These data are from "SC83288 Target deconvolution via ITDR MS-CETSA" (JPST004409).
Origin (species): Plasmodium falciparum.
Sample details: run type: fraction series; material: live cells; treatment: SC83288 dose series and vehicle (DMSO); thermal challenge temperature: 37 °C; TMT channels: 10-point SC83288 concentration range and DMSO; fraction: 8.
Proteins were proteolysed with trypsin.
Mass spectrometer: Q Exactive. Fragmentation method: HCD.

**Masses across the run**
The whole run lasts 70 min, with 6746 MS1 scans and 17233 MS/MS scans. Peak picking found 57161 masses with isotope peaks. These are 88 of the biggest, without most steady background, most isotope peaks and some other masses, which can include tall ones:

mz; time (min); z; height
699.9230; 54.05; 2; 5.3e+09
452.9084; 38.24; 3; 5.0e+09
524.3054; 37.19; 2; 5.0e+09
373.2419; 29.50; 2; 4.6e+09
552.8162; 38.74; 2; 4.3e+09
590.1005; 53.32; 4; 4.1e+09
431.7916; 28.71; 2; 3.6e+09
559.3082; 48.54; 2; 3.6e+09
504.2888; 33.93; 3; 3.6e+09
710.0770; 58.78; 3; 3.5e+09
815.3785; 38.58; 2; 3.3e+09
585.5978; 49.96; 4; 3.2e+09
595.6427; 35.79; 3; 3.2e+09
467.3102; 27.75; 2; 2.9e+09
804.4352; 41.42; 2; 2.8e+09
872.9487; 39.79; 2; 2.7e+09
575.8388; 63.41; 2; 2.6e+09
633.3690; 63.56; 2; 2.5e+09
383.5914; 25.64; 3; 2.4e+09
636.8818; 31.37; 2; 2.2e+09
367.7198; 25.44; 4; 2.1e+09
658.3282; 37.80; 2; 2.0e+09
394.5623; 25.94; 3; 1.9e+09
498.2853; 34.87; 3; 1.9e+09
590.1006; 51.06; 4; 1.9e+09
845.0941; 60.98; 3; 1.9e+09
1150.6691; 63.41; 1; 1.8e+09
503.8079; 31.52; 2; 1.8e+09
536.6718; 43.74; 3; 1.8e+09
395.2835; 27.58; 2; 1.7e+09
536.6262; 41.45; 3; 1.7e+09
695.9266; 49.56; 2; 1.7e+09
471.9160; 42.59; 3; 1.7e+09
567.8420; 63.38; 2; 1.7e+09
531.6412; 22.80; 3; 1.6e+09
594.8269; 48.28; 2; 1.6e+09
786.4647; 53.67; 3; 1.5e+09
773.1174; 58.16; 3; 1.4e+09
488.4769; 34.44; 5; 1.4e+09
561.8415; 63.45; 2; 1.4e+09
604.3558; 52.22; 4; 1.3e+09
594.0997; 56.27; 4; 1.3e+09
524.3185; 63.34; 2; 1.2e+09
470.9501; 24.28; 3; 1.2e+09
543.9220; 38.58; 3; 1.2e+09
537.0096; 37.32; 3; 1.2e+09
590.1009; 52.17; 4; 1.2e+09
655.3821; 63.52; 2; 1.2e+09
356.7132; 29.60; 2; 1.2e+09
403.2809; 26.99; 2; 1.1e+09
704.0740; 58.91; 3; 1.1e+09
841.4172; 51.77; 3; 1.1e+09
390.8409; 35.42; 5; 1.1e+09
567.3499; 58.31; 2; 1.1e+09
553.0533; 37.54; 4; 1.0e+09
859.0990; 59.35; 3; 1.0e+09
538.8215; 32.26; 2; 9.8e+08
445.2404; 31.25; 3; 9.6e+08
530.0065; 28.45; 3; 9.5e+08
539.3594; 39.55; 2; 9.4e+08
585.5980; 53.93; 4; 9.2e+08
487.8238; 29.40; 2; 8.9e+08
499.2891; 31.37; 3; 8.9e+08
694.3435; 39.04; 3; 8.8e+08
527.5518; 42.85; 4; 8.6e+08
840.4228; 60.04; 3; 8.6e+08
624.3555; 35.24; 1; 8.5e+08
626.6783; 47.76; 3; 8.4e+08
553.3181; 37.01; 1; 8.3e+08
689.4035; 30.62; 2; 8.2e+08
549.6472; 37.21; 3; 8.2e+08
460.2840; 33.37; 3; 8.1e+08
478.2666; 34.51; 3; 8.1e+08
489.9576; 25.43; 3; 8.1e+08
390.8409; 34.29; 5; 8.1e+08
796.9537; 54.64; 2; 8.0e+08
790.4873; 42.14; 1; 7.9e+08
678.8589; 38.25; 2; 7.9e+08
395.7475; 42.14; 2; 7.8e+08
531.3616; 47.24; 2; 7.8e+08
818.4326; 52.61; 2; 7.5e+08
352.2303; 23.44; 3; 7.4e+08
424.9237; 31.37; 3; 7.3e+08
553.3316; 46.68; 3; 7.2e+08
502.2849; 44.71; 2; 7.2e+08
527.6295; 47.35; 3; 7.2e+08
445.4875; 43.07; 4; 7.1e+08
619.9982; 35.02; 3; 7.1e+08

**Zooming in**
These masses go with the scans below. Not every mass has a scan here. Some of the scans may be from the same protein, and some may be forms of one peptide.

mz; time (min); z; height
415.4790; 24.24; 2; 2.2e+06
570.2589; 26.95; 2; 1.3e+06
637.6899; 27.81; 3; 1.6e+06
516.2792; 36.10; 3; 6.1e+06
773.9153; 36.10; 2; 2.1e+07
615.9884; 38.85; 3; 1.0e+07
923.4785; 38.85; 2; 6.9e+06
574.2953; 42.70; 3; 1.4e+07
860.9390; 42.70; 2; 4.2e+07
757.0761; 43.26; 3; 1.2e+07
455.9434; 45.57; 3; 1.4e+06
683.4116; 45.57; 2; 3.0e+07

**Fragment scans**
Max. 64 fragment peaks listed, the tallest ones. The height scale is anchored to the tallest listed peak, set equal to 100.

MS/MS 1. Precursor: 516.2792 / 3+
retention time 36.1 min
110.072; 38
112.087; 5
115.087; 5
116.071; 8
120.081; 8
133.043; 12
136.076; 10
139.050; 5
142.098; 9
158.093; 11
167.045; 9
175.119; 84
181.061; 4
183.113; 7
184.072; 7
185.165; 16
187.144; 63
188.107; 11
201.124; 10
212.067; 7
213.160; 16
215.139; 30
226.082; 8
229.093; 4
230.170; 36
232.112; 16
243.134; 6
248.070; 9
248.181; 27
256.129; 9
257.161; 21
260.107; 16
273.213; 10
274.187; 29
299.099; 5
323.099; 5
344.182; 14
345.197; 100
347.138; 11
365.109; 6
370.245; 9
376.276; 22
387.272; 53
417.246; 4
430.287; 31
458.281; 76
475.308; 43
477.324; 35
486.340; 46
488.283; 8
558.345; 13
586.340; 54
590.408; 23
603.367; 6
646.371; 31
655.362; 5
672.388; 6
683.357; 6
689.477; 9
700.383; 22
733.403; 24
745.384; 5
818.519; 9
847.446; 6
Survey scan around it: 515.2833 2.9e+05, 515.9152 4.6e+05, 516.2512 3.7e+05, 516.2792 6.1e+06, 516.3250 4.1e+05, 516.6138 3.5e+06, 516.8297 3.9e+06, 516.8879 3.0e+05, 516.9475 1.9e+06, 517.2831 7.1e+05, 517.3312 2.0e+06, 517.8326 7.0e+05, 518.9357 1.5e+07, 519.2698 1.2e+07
Best match: [+229.1629]-DLQNNSC[+57.0215]VIVR
ID confidence: high, 99%
Source protein: Proline--tRNA ligase (proRS, Q8I5R7)
Peak identities:
110.072; 38 unassigned
112.087; 5 immonium R-NH3
115.087; 5 unassigned
116.071; 8 unassigned
120.081; 8 unassigned
133.043; 12 immonium C(cam)
136.076; 10 unassigned
139.050; 5 unassigned
142.098; 9 unassigned
158.093; 11 y1-NH3
167.045; 9 unassigned
175.119; 84 y1
181.061; 4 unassigned
183.113; 7 unassigned
184.072; 7 unassigned
185.165; 16 internal-VI-CO
187.144; 63 unassigned
188.107; 11 unassigned
201.124; 10 unassigned
212.067; 7 unassigned
213.160; 16 internal-VI
215.139; 30 unassigned
226.082; 8 unassigned
229.093; 4 internal-NN
230.170; 36 cleaved tag
232.112; 16 internal-C[+57.0215]V-CO
243.134; 6 unassigned
248.070; 9 internal-SC[+57.0215]
248.181; 27 unassigned
256.129; 9 unassigned
257.161; 21 y2-NH3
260.107; 16 internal-C[+57.0215]V
273.213; 10 unassigned
274.187; 29 y2
299.099; 5 unassigned
323.099; 5 unassigned
344.182; 14 unassigned
345.197; 100 b1
347.138; 11 internal-SC[+57.0215]V
365.109; 6 unassigned
370.245; 9 y3-NH3
376.276; 22 unassigned
387.272; 53 y3
417.246; 4 unassigned
430.287; 31 a2
458.281; 76 b2
475.308; 43 unassigned
477.324; 35 unassigned
486.340; 46 y4
488.283; 8 unassigned
558.345; 13 a3
586.340; 54 b3
590.408; 23 unassigned
603.367; 6 unassigned
646.371; 31 y5
655.362; 5 unassigned
672.388; 6 a4
683.357; 6 b4-NH3
689.477; 9 unassigned
700.383; 22 b4
733.403; 24 y6
745.384; 5 unassigned
818.519; 9 unassigned
847.446; 6 y7

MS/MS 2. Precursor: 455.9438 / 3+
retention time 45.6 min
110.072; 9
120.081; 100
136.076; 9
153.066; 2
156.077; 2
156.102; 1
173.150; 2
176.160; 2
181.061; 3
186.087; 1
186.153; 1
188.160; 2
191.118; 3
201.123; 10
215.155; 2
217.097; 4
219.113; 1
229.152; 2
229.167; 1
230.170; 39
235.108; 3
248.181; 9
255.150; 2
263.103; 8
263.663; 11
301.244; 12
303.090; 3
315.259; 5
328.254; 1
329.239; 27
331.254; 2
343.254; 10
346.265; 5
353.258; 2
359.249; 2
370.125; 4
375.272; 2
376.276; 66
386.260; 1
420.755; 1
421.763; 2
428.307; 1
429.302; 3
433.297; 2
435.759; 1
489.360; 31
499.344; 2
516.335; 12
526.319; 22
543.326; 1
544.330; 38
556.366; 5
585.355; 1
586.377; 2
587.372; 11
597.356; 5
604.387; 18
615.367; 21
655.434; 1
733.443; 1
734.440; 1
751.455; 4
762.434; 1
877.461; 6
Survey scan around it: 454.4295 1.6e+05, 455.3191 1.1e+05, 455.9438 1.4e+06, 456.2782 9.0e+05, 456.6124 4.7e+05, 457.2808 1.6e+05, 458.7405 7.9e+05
Best match: [+229.1629]-VQSAFDIK[+229.1629]
ID confidence: high, 99%
Source protein: Peptidyl-prolyl cis-trans isomerase FKBP35 (FKBP35, Q8I4V8)
Peak identities:
110.072; 9 unassigned
120.081; 100 immonium F
136.076; 9 unassigned
153.066; 2 unassigned
156.077; 2 unassigned
156.102; 1 unassigned
173.150; 2 unassigned
176.160; 2 unassigned
181.061; 3 unassigned
186.087; 1 unassigned
186.153; 1 unassigned
188.160; 2 unassigned
191.118; 3 internal-AF-CO
201.123; 10 unassigned
215.155; 2 unassigned
217.097; 4 unassigned
219.113; 1 internal-AF
229.152; 2 unassigned
229.167; 1 unassigned
230.170; 39 cleaved tag
235.108; 3 internal-FD-CO
248.181; 9 unassigned
255.150; 2 unassigned
263.103; 8 internal-FD
263.663; 11 unassigned
301.244; 12 a1
303.090; 3 unassigned
315.259; 5 unassigned
328.254; 1 unassigned
329.239; 27 b1
331.254; 2 unassigned
343.254; 10 unassigned
346.265; 5 unassigned
353.258; 2 unassigned
359.249; 2 y1-NH3
370.125; 4 unassigned
375.272; 2 unassigned
376.276; 66 y1
386.260; 1 unassigned
420.755; 1 unassigned
421.763; 2 unassigned
428.307; 1 unassigned
429.302; 3 a2
433.297; 2 unassigned
435.759; 1 unassigned
489.360; 31 y2
499.344; 2 unassigned
516.335; 12 a3
526.319; 22 b3-H2O
543.326; 1 unassigned
544.330; 38 b3
556.366; 5 unassigned
585.355; 1 unassigned
586.377; 2 y3-H2O
587.372; 11 a4
597.356; 5 b4-H2O
604.387; 18 y3
615.367; 21 b4
655.434; 1 unassigned
733.443; 1 y4-H2O
734.440; 1 a5
751.455; 4 y4
762.434; 1 b5
877.461; 6 b6

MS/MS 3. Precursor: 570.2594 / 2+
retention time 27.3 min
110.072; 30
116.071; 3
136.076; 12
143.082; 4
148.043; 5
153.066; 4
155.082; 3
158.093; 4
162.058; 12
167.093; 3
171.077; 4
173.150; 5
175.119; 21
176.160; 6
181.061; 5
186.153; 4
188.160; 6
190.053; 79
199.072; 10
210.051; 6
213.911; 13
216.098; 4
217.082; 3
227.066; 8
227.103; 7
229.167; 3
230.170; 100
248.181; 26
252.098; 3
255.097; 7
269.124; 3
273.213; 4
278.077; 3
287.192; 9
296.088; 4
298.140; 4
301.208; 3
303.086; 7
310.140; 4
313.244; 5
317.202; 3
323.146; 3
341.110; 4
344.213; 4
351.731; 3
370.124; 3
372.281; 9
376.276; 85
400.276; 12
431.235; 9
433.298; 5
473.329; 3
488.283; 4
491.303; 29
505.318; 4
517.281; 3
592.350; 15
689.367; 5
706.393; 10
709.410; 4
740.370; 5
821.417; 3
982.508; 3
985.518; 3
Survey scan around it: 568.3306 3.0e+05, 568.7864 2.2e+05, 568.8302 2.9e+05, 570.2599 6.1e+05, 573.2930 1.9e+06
Best match: [+42.0106]-M[+15.9949]EDNTDK[+229.1629]
ID confidence: fairly high, 90%
Source protein: Cell division cycle protein 48 homologue, putative (PF3D7_0619400, C6KT34)
Peak identities:
110.072; 30 unassigned
116.071; 3 unassigned
136.076; 12 unassigned
143.082; 4 unassigned
148.043; 5 unassigned
153.066; 4 unassigned
155.082; 3 unassigned
158.093; 4 unassigned
162.058; 12 a1
167.093; 3 unassigned
171.077; 4 unassigned
173.150; 5 unassigned
175.119; 21 unassigned
176.160; 6 unassigned
181.061; 5 unassigned
186.153; 4 unassigned
188.160; 6 unassigned
190.053; 79 b1
199.072; 10 unassigned
210.051; 6 unassigned
213.911; 13 unassigned
216.098; 4 unassigned
217.082; 3 unassigned
227.066; 8 unassigned
227.103; 7 unassigned
229.167; 3 unassigned
230.170; 100 cleaved tag
248.181; 26 unassigned
252.098; 3 unassigned
255.097; 7 b2-CH4SO
269.124; 3 unassigned
273.213; 4 unassigned
278.077; 3 unassigned
287.192; 9 unassigned
296.088; 4 unassigned
298.140; 4 unassigned
301.208; 3 unassigned
303.086; 7 unassigned
310.140; 4 unassigned
313.244; 5 unassigned
317.202; 3 unassigned
323.146; 3 unassigned
341.110; 4 unassigned
344.213; 4 unassigned
351.731; 3 unassigned
370.124; 3 b3-CH4SO
372.281; 9 unassigned
376.276; 85 y1
400.276; 12 unassigned
431.235; 9 unassigned
433.298; 5 unassigned
473.329; 3 unassigned
488.283; 4 unassigned
491.303; 29 y2
505.318; 4 unassigned
517.281; 3 unassigned
592.350; 15 y3
689.367; 5 y4-NH3
706.393; 10 y4
709.410; 4 unassigned
740.370; 5 unassigned
821.417; 3 y5
982.508; 3 unassigned
985.518; 3 unassigned

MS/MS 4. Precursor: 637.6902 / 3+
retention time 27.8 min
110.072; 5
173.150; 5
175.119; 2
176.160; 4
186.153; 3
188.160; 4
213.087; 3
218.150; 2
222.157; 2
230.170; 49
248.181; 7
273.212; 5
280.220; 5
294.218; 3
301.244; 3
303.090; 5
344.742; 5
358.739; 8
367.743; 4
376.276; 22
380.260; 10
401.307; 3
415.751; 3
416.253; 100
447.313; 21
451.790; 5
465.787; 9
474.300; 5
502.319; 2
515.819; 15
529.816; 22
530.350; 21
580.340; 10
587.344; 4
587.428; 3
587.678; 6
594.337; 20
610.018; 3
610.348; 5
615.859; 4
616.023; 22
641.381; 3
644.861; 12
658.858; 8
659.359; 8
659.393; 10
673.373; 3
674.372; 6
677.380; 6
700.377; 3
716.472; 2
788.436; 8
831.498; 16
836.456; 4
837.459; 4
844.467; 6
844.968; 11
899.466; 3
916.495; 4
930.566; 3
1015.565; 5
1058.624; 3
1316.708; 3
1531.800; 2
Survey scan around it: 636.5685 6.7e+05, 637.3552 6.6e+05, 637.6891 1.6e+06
Best match: [+229.1629]-K[+229.1629]EDVQEEM[+15.9949]AK[+229.1629] picked at isotope +1
ID confidence: high, 99%
Source protein: Proline--tRNA ligase (proRS, Q8I5R7)
Peak identities:
110.072; 5 unassigned
173.150; 5 unassigned
175.119; 2 unassigned
176.160; 4 unassigned
186.153; 3 unassigned
188.160; 4 unassigned
213.087; 3 unassigned
218.150; 2 unassigned
222.157; 2 unassigned
230.170; 49 cleaved tag
248.181; 7 unassigned
273.212; 5 unassigned
280.220; 5 unassigned
294.218; 3 b1^2+
301.244; 3 unassigned
303.090; 5 unassigned
344.742; 5 unassigned
358.739; 8 b2^2+
367.743; 4 unassigned
376.276; 22 y1
380.260; 10 unassigned
401.307; 3 unassigned
415.751; 3 unassigned
416.253; 100 b3^2+
447.313; 21 y2
451.790; 5 unassigned
465.787; 9 b4^2+
474.300; 5 unassigned
502.319; 2 unassigned
515.819; 15 unassigned
529.816; 22 b5^2+
530.350; 21 y3-CH4SO
580.340; 10 unassigned
587.344; 4 unassigned
587.428; 3 b1
587.678; 6 unassigned
594.337; 20 unassigned
610.018; 3 unassigned
610.348; 5 unassigned
615.859; 4 unassigned
616.023; 22 prec-CH4SO^3+
641.381; 3 unassigned
644.861; 12 unassigned
658.858; 8 b7^2+
659.359; 8 b7^2+ M+1
659.393; 10 y4-CH4SO
673.373; 3 unassigned
674.372; 6 unassigned
677.380; 6 unassigned
700.377; 3 unassigned
716.472; 2 b2
788.436; 8 y5-CH4SO
831.498; 16 b3
836.456; 4 unassigned
837.459; 4 unassigned
844.467; 6 unassigned
844.968; 11 unassigned
899.466; 3 unassigned
916.495; 4 y6-CH4SO
930.566; 3 b4
1015.565; 5 y7-CH4SO
1058.624; 3 b5
1316.708; 3 b7
1531.800; 2 unassigned

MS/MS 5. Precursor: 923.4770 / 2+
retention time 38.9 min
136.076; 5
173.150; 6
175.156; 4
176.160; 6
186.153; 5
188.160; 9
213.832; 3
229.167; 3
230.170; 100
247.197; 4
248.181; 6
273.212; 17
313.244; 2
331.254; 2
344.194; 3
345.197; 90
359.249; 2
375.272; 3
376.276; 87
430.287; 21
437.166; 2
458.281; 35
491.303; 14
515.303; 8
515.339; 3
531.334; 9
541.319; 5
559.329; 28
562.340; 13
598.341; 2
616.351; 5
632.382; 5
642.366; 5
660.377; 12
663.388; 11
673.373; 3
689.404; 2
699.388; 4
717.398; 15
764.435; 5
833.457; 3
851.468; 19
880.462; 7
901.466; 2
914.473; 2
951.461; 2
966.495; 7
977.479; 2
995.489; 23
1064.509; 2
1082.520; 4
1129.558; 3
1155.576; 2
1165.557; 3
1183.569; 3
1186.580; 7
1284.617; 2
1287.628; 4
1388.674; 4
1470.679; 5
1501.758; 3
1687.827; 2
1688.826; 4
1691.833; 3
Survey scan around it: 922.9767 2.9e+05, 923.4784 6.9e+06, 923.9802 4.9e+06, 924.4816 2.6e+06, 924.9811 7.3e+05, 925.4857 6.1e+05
Best match: [+229.1629]-DLTTGYDSTTADK[+229.1629]
ID confidence: high, 99%
Source protein: Phosphoglucomutase, putative (PF3D7_1012500, Q8IJS0)
Peak identities:
136.076; 5 immonium Y
173.150; 6 unassigned
175.156; 4 unassigned
176.160; 6 unassigned
186.153; 5 unassigned
188.160; 9 unassigned
213.832; 3 unassigned
229.167; 3 unassigned
230.170; 100 cleaved tag
247.197; 4 unassigned
248.181; 6 unassigned
273.212; 17 unassigned
313.244; 2 unassigned
331.254; 2 unassigned
344.194; 3 unassigned
345.197; 90 b1
359.249; 2 y1-NH3
375.272; 3 unassigned
376.276; 87 y1
430.287; 21 a2
437.166; 2 internal-TGYD
458.281; 35 b2
491.303; 14 y2
515.303; 8 unassigned
515.339; 3 unassigned
531.334; 9 a3
541.319; 5 b3-H2O
559.329; 28 b3
562.340; 13 y3
598.341; 2 unassigned
616.351; 5 unassigned
632.382; 5 a4
642.366; 5 b4-H2O
660.377; 12 b4
663.388; 11 y4
673.373; 3 unassigned
689.404; 2 a5
699.388; 4 b5-H2O
717.398; 15 b5
764.435; 5 y5
833.457; 3 y6-H2O
851.468; 19 y6
880.462; 7 b6
901.466; 2 unassigned
914.473; 2 prec-H2O^2+
951.461; 2 unassigned
966.495; 7 y7
977.479; 2 b7-H2O
995.489; 23 b7
1064.509; 2 b8-H2O
1082.520; 4 b8
1129.558; 3 y8
1155.576; 2 a9
1165.557; 3 b9-H2O
1183.569; 3 b9
1186.580; 7 y9
1284.617; 2 b10
1287.628; 4 y10
1388.674; 4 y11
1470.679; 5 b12
1501.758; 3 y12
1687.827; 2 unassigned
1688.826; 4 unassigned
1691.833; 3 unassigned

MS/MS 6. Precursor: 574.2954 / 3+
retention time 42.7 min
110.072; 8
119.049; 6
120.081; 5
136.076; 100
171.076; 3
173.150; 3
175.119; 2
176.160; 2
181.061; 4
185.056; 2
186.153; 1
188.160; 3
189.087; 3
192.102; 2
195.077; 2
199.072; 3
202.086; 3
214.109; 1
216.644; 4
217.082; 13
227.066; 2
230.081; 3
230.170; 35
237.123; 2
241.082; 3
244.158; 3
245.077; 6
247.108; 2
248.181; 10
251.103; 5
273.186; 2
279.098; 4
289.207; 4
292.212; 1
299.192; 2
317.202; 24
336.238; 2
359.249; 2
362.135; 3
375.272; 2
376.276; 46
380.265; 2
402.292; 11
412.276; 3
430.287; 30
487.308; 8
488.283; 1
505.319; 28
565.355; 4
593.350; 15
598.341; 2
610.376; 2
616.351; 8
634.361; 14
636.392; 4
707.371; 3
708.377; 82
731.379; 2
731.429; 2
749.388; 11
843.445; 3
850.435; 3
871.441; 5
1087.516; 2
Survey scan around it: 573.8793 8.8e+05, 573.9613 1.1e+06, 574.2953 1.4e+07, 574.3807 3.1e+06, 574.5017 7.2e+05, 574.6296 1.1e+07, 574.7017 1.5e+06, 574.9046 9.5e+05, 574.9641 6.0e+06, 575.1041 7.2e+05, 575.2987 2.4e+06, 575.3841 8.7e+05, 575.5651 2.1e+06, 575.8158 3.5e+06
Best match: [+229.1629]-SIYDYTDEEK[+229.1629]
ID confidence: high, 99%
Source protein: Peptidyl-prolyl cis-trans isomerase FKBP35 (FKBP35, Q8I4V8)
Peak identities:
110.072; 8 unassigned
119.049; 6 unassigned
120.081; 5 unassigned
136.076; 100 immonium Y
171.076; 3 unassigned
173.150; 3 unassigned
175.119; 2 unassigned
176.160; 2 unassigned
181.061; 4 unassigned
185.056; 2 unassigned
186.153; 1 unassigned
188.160; 3 unassigned
189.087; 3 internal-TD-CO
192.102; 2 unassigned
195.077; 2 unassigned
199.072; 3 internal-TD-H2O
202.086; 3 unassigned
214.109; 1 unassigned
216.644; 4 unassigned
217.082; 13 internal-TD
227.066; 2 internal-DE-H2O
230.081; 3 unassigned
230.170; 35 cleaved tag
237.123; 2 unassigned
241.082; 3 unassigned
244.158; 3 y2-H2O^2+
245.077; 6 internal-DE
247.108; 2 unassigned
248.181; 10 unassigned
251.103; 5 internal-YD-CO
273.186; 2 unassigned
279.098; 4 internal-YD
289.207; 4 a1
292.212; 1 unassigned
299.192; 2 unassigned
317.202; 24 b1
336.238; 2 unassigned
359.249; 2 y1-NH3
362.135; 3 unassigned
375.272; 2 unassigned
376.276; 46 y1
380.265; 2 unassigned
402.292; 11 a2
412.276; 3 b2-H2O
430.287; 30 b2
487.308; 8 y2-H2O
488.283; 1 unassigned
505.319; 28 y2
565.355; 4 a3
593.350; 15 b3
598.341; 2 unassigned
610.376; 2 unassigned
616.351; 8 y3-H2O
634.361; 14 y3
636.392; 4 unassigned
707.371; 3 unassigned
708.377; 82 b4
731.379; 2 y4-H2O
731.429; 2 unassigned
749.388; 11 y4
843.445; 3 a5
850.435; 3 y5
871.441; 5 b5
1087.516; 2 b7

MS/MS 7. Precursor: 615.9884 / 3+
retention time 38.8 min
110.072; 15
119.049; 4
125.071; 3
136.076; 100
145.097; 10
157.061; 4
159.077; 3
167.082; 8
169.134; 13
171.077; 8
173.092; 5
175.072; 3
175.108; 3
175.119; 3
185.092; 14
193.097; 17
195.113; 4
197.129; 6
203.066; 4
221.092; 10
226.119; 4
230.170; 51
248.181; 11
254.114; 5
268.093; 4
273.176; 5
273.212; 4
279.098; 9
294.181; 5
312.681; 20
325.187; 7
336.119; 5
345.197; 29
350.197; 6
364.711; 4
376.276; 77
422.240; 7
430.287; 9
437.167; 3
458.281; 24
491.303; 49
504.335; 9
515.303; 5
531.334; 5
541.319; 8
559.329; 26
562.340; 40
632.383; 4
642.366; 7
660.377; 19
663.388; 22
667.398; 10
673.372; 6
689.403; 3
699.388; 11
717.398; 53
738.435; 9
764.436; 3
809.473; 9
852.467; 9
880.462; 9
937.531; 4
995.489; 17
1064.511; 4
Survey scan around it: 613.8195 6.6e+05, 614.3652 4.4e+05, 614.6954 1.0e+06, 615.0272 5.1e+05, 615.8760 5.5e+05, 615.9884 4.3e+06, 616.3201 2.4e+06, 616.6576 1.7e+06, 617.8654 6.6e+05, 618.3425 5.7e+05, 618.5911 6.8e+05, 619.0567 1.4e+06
The same neutral mass as scan 5, in a different charge state and at about the same time. The peaks in common include that scan's b5, b6, b7, y1, y2, y3, y4 and y5.
Best match: [+229.1629]-DLTTGYDSTTADK[+229.1629]
ID confidence: high, 99%
Source protein: Phosphoglucomutase, putative (PF3D7_1012500, Q8IJS0)
Peak identities:
110.072; 15 unassigned
119.049; 4 unassigned
125.071; 3 unassigned
136.076; 100 immonium Y
145.097; 10 internal-TA-CO
157.061; 4 unassigned
159.077; 3 internal-TG
167.082; 8 unassigned
169.134; 13 unassigned
171.077; 8 unassigned
173.092; 5 internal-TA
175.072; 3 internal-DS-CO
175.108; 3 unassigned
175.119; 3 unassigned
185.092; 14 unassigned
193.097; 17 internal-GY-CO
195.113; 4 unassigned
197.129; 6 unassigned
203.066; 4 internal-DS
221.092; 10 internal-GY
226.119; 4 unassigned
230.170; 51 cleaved tag
248.181; 11 unassigned
254.114; 5 unassigned
268.093; 4 unassigned
273.176; 5 unassigned
273.212; 4 unassigned
279.098; 9 internal-YD
294.181; 5 unassigned
312.681; 20 unassigned
325.187; 7 unassigned
336.119; 5 internal-GYD
345.197; 29 b1
350.197; 6 unassigned
364.711; 4 unassigned
376.276; 77 y1
422.240; 7 unassigned
430.287; 9 a2
437.167; 3 internal-TGYD
458.281; 24 b2
491.303; 49 y2
504.335; 9 unassigned
515.303; 5 unassigned
531.334; 5 a3
541.319; 8 b3-H2O
559.329; 26 b3
562.340; 40 y3
632.383; 4 a4
642.366; 7 b4-H2O
660.377; 19 b4
663.388; 22 y4
667.398; 10 unassigned
673.372; 6 unassigned
689.403; 3 a5
699.388; 11 b5-H2O
717.398; 53 b5
738.435; 9 unassigned
764.436; 3 y5
809.473; 9 unassigned
852.467; 9 a6
880.462; 9 b6
937.531; 4 unassigned
995.489; 17 b7
1064.511; 4 b8-H2O

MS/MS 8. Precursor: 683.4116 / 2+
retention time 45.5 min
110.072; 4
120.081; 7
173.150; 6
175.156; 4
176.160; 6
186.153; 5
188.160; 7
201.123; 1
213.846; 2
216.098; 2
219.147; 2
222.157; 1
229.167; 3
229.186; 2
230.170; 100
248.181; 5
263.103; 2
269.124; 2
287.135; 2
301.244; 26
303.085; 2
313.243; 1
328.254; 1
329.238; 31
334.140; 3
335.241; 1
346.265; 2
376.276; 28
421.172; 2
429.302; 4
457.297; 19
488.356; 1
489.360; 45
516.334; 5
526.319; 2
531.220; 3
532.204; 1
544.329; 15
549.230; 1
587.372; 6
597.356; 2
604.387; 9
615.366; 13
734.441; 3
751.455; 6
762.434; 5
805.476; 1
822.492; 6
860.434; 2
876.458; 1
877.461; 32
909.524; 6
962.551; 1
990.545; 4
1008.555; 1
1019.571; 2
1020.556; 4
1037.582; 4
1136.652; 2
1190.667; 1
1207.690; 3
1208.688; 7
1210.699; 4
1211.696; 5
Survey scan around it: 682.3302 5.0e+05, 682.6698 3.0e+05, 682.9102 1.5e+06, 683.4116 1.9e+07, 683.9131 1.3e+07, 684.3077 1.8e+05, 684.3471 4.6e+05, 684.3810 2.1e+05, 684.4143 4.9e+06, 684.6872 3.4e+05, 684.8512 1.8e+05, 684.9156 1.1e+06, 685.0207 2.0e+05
The same neutral mass as scan 2, at another charge and at about the same time. Recurring here: scan 2's b3, b4, b5, b6, y1, y2, y3 and y4.
Best match: [+229.1629]-VQSAFDIK[+229.1629]
ID confidence: high, 99%
Source protein: Peptidyl-prolyl cis-trans isomerase FKBP35 (FKBP35, Q8I4V8)
Peak identities:
110.072; 4 unassigned
120.081; 7 immonium F
173.150; 6 unassigned
175.156; 4 unassigned
176.160; 6 unassigned
186.153; 5 unassigned
188.160; 7 unassigned
201.123; 1 unassigned
213.846; 2 unassigned
216.098; 2 internal-QS
219.147; 2 unassigned
222.157; 1 unassigned
229.167; 3 unassigned
229.186; 2 unassigned
230.170; 100 cleaved tag
248.181; 5 unassigned
263.103; 2 internal-FD
269.124; 2 internal-QSA-H2O
287.135; 2 internal-QSA
301.244; 26 a1
303.085; 2 unassigned
313.243; 1 unassigned
328.254; 1 unassigned
329.238; 31 b1
334.140; 3 internal-AFD
335.241; 1 unassigned
346.265; 2 unassigned
376.276; 28 y1
421.172; 2 internal-SAFD
429.302; 4 a2
457.297; 19 b2
488.356; 1 unassigned
489.360; 45 y2
516.334; 5 a3
526.319; 2 b3-H2O
531.220; 3 unassigned
532.204; 1 unassigned
544.329; 15 b3
549.230; 1 unassigned
587.372; 6 a4
597.356; 2 b4-H2O
604.387; 9 y3
615.366; 13 b4
734.441; 3 a5
751.455; 6 y4
762.434; 5 b5
805.476; 1 unassigned
822.492; 6 y5
860.434; 2 b6-NH3
876.458; 1 unassigned
877.461; 32 b6
909.524; 6 y6
962.551; 1 a7
990.545; 4 b7
1008.555; 1 unassigned
1019.571; 2 y7-H2O
1020.556; 4 y7-NH3
1037.582; 4 y7
1136.652; 2 unassigned
1190.667; 1 unassigned
1207.690; 3 unassigned
1208.688; 7 unassigned
1210.699; 4 unassigned
1211.696; 5 unassigned

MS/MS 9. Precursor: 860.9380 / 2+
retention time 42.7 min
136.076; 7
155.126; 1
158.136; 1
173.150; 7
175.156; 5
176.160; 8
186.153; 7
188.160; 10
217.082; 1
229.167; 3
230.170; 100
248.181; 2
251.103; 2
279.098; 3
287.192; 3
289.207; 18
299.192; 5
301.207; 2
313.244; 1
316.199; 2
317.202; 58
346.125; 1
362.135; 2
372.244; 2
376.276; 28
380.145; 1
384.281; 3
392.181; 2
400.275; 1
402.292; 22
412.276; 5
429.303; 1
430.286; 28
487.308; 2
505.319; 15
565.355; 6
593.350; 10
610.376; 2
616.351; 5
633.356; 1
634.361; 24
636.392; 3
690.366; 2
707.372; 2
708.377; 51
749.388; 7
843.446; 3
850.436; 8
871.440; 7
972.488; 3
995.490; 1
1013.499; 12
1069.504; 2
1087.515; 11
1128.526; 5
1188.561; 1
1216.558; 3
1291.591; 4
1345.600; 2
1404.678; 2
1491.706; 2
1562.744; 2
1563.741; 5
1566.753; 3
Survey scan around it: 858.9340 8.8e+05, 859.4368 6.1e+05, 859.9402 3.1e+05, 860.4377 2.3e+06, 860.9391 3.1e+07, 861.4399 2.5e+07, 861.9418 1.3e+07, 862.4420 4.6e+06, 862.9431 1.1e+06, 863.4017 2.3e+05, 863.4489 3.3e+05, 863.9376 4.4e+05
Same neutral mass as scan 6, in a different charge state and at about the same time. The peaks in common include that scan's b4, b5, b7, y1, y2, y3, y4 and y5.
Best match: [+229.1629]-SIYDYTDEEK[+229.1629]
ID confidence: high, 99%
Source protein: Peptidyl-prolyl cis-trans isomerase FKBP35 (FKBP35, Q8I4V8)
Peak identities:
136.076; 7 immonium Y
155.126; 1 unassigned
158.136; 1 unassigned
173.150; 7 unassigned
175.156; 5 unassigned
176.160; 8 unassigned
186.153; 7 unassigned
188.160; 10 unassigned
217.082; 1 internal-TD
229.167; 3 unassigned
230.170; 100 cleaved tag
248.181; 2 unassigned
251.103; 2 internal-YD-CO
279.098; 3 internal-YD
287.192; 3 unassigned
289.207; 18 a1
299.192; 5 unassigned
301.207; 2 unassigned
313.244; 1 unassigned
316.199; 2 unassigned
317.202; 58 b1
346.125; 1 internal-TDE
362.135; 2 internal-DYT-H2O
372.244; 2 unassigned
376.276; 28 y1
380.145; 1 internal-DYT
384.281; 3 unassigned
392.181; 2 internal-IYD
400.275; 1 unassigned
402.292; 22 a2
412.276; 5 b2-H2O
429.303; 1 unassigned
430.286; 28 b2
487.308; 2 y2-H2O
505.319; 15 y2
565.355; 6 a3
593.350; 10 b3
610.376; 2 unassigned
616.351; 5 y3-H2O
633.356; 1 unassigned
634.361; 24 y3
636.392; 3 unassigned
690.366; 2 b4-H2O
707.372; 2 unassigned
708.377; 51 b4
749.388; 7 y4
843.446; 3 a5
850.436; 8 y5
871.440; 7 b5
972.488; 3 b6
995.490; 1 y6-H2O
1013.499; 12 y6
1069.504; 2 b7-H2O
1087.515; 11 b7
1128.526; 5 y7
1188.561; 1 a8
1216.558; 3 b8
1291.591; 4 y8
1345.600; 2 b9
1404.678; 2 y9
1491.706; 2 unassigned
1562.744; 2 unassigned
1563.741; 5 unassigned
1566.753; 3 unassigned

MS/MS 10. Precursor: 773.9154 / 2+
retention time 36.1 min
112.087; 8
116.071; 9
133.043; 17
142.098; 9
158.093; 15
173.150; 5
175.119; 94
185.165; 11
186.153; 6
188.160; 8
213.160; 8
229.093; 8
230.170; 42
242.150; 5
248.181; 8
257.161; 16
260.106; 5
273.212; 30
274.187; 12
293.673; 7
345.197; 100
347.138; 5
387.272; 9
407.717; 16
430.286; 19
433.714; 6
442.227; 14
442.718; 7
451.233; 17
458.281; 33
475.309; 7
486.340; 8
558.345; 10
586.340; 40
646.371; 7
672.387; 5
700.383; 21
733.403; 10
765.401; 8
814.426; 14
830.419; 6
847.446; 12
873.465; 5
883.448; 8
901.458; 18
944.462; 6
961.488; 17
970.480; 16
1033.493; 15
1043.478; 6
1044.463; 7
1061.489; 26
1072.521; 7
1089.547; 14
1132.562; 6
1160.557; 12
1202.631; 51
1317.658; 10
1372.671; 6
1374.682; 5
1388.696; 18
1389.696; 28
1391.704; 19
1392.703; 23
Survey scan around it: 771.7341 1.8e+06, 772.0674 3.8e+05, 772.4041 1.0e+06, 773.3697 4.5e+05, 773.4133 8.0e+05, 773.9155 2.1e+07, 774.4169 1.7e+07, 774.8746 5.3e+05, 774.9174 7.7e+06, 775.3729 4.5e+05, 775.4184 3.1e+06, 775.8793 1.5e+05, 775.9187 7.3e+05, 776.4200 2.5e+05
The same neutral mass as scan 1, in a different charge state and at about the same time. The peaks in common include scan 1's b4, y1, y2, y3, y4, y5, y6 and y7.
Best match: [+229.1629]-DLQNNSC[+57.0215]VIVR
ID confidence: high, 99%
Source protein: Proline--tRNA ligase (proRS, Q8I5R7)
Peak identities:
112.087; 8 immonium R-NH3
116.071; 9 unassigned
133.043; 17 immonium C(cam)
142.098; 9 unassigned
158.093; 15 y1-NH3
173.150; 5 unassigned
175.119; 94 y1
185.165; 11 internal-VI-CO
186.153; 6 unassigned
188.160; 8 unassigned
213.160; 8 internal-VI
229.093; 8 internal-NN
230.170; 42 cleaved tag
242.150; 5 internal-LQ
248.181; 8 unassigned
257.161; 16 y2-NH3
260.106; 5 internal-C[+57.0215]V
273.212; 30 unassigned
274.187; 12 y2
293.673; 7 unassigned
345.197; 100 b1
347.138; 5 internal-SC[+57.0215]V
387.272; 9 y3
407.717; 16 unassigned
430.286; 19 a2
433.714; 6 unassigned
442.227; 14 unassigned
442.718; 7 unassigned
451.233; 17 unassigned
458.281; 33 b2
475.309; 7 unassigned
486.340; 8 y4
558.345; 10 a3
586.340; 40 b3
646.371; 7 y5
672.387; 5 a4
700.383; 21 b4
733.403; 10 y6
765.401; 8 prec-NH3^2+
814.426; 14 b5
830.419; 6 y7-NH3
847.446; 12 y7
873.465; 5 a6
883.448; 8 b6-H2O
901.458; 18 b6
944.462; 6 y8-NH3
961.488; 17 y8
970.480; 16 unassigned
1033.493; 15 a7
1043.478; 6 b7-H2O
1044.463; 7 b7-NH3
1061.489; 26 b7
1072.521; 7 y9-NH3
1089.547; 14 y9
1132.562; 6 a8
1160.557; 12 b8
1202.631; 51 y10
1317.658; 10 unassigned
1372.671; 6 unassigned
1374.682; 5 unassigned
1388.696; 18 unassigned
1389.696; 28 unassigned
1391.704; 19 unassigned
1392.703; 23 unassigned

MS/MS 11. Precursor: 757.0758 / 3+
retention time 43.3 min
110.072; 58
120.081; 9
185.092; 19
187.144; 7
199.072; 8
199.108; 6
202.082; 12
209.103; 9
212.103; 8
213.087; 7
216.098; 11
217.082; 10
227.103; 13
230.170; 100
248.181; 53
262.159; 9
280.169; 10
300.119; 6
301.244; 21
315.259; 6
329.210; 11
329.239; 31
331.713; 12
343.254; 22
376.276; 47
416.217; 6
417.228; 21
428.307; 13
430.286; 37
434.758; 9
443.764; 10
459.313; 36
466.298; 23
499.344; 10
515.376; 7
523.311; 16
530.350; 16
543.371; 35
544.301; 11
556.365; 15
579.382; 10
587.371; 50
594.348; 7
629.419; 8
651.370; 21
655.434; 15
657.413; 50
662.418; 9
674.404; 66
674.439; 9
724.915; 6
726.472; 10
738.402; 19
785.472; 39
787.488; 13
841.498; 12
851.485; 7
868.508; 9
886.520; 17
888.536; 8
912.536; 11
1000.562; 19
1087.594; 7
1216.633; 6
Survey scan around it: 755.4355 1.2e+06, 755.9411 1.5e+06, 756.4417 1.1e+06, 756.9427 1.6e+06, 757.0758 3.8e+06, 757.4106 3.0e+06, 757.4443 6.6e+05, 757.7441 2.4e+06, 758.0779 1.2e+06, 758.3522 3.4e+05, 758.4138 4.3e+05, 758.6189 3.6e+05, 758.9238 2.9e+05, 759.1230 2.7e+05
Best match: [+229.1629]-LSLNQTNSETTLSGAM[+15.9949]K[+229.1629]
ID confidence: high, 99%
Source protein: Proline--tRNA ligase (proRS, Q8I5R7)
Peak identities:
110.072; 58 unassigned
120.081; 9 unassigned
185.092; 19 unassigned
187.144; 7 unassigned
199.072; 8 unassigned
199.108; 6 unassigned
202.082; 12 unassigned
209.103; 9 unassigned
212.103; 8 unassigned
213.087; 7 unassigned
216.098; 11 internal-SGA
217.082; 10 unassigned
227.103; 13 unassigned
230.170; 100 cleaved tag
248.181; 53 unassigned
262.159; 9 y2^2+
280.169; 10 unassigned
300.119; 6 unassigned
301.244; 21 unassigned
315.259; 6 a1
329.210; 11 unassigned
329.239; 31 unassigned
331.713; 12 unassigned
343.254; 22 b1
376.276; 47 y1
416.217; 6 unassigned
417.228; 21 unassigned
428.307; 13 unassigned
430.286; 37 b2
434.758; 9 unassigned
443.764; 10 unassigned
459.313; 36 y2-CH4SO
466.298; 23 unassigned
499.344; 10 unassigned
515.376; 7 a3
523.311; 16 y2
530.350; 16 y3-CH4SO
543.371; 35 b3
544.301; 11 unassigned
556.365; 15 unassigned
579.382; 10 unassigned
587.371; 50 y4-CH4SO
594.348; 7 y3
629.419; 8 a4
651.370; 21 y4
655.434; 15 unassigned
657.413; 50 b4
662.418; 9 unassigned
674.404; 66 y5-CH4SO
674.439; 9 unassigned
724.915; 6 unassigned
726.472; 10 unassigned
738.402; 19 y5
785.472; 39 b5
787.488; 13 y6-CH4SO
841.498; 12 unassigned
851.485; 7 y6
868.508; 9 b6-H2O
886.520; 17 b6
888.536; 8 y7-CH4SO
912.536; 11 unassigned
1000.562; 19 b7
1087.594; 7 b8
1216.633; 6 b9

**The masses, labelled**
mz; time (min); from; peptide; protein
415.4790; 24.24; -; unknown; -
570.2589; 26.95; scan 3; [+42.0106]-M[+15.9949]EDNTDK[+229.1629]; Cell division cycle protein 48 homologue, putative (C6KT34)
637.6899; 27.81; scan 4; [+229.1629]-K[+229.1629]EDVQEEM[+15.9949]AK[+229.1629] picked at isotope +1; proRS
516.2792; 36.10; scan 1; [+229.1629]-DLQNNSC[+57.0215]VIVR; proRS
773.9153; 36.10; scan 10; [+229.1629]-DLQNNSC[+57.0215]VIVR; proRS
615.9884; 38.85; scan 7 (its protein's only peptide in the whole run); [+229.1629]-DLTTGYDSTTADK[+229.1629]; Phosphoglucomutase, putative (Q8IJS0) (rests on one peptide)
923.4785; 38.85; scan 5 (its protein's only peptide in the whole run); [+229.1629]-DLTTGYDSTTADK[+229.1629]; Phosphoglucomutase, putative (Q8IJS0) (rests on one peptide)
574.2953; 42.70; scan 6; [+229.1629]-SIYDYTDEEK[+229.1629]; FKBP35
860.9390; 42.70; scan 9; [+229.1629]-SIYDYTDEEK[+229.1629]; FKBP35
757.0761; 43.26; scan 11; [+229.1629]-LSLNQTNSETTLSGAM[+15.9949]K[+229.1629]; proRS
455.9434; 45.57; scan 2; [+229.1629]-VQSAFDIK[+229.1629]; FKBP35
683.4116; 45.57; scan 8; [+229.1629]-VQSAFDIK[+229.1629]; FKBP35

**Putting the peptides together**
- Scans 1, 4, 10 and 11: 3 peptides of Proline--tRNA ligase (proRS, Q8I5R7). These scans cover residues 189-198, 605-615 and 696-712 of its 746 residues.
- Scans 2, 6, 8 and 9: 2 peptides of Peptidyl-prolyl cis-trans isomerase FKBP35 (FKBP35, Q8I4V8). These scans cover residues 131-148 of its 304 residues.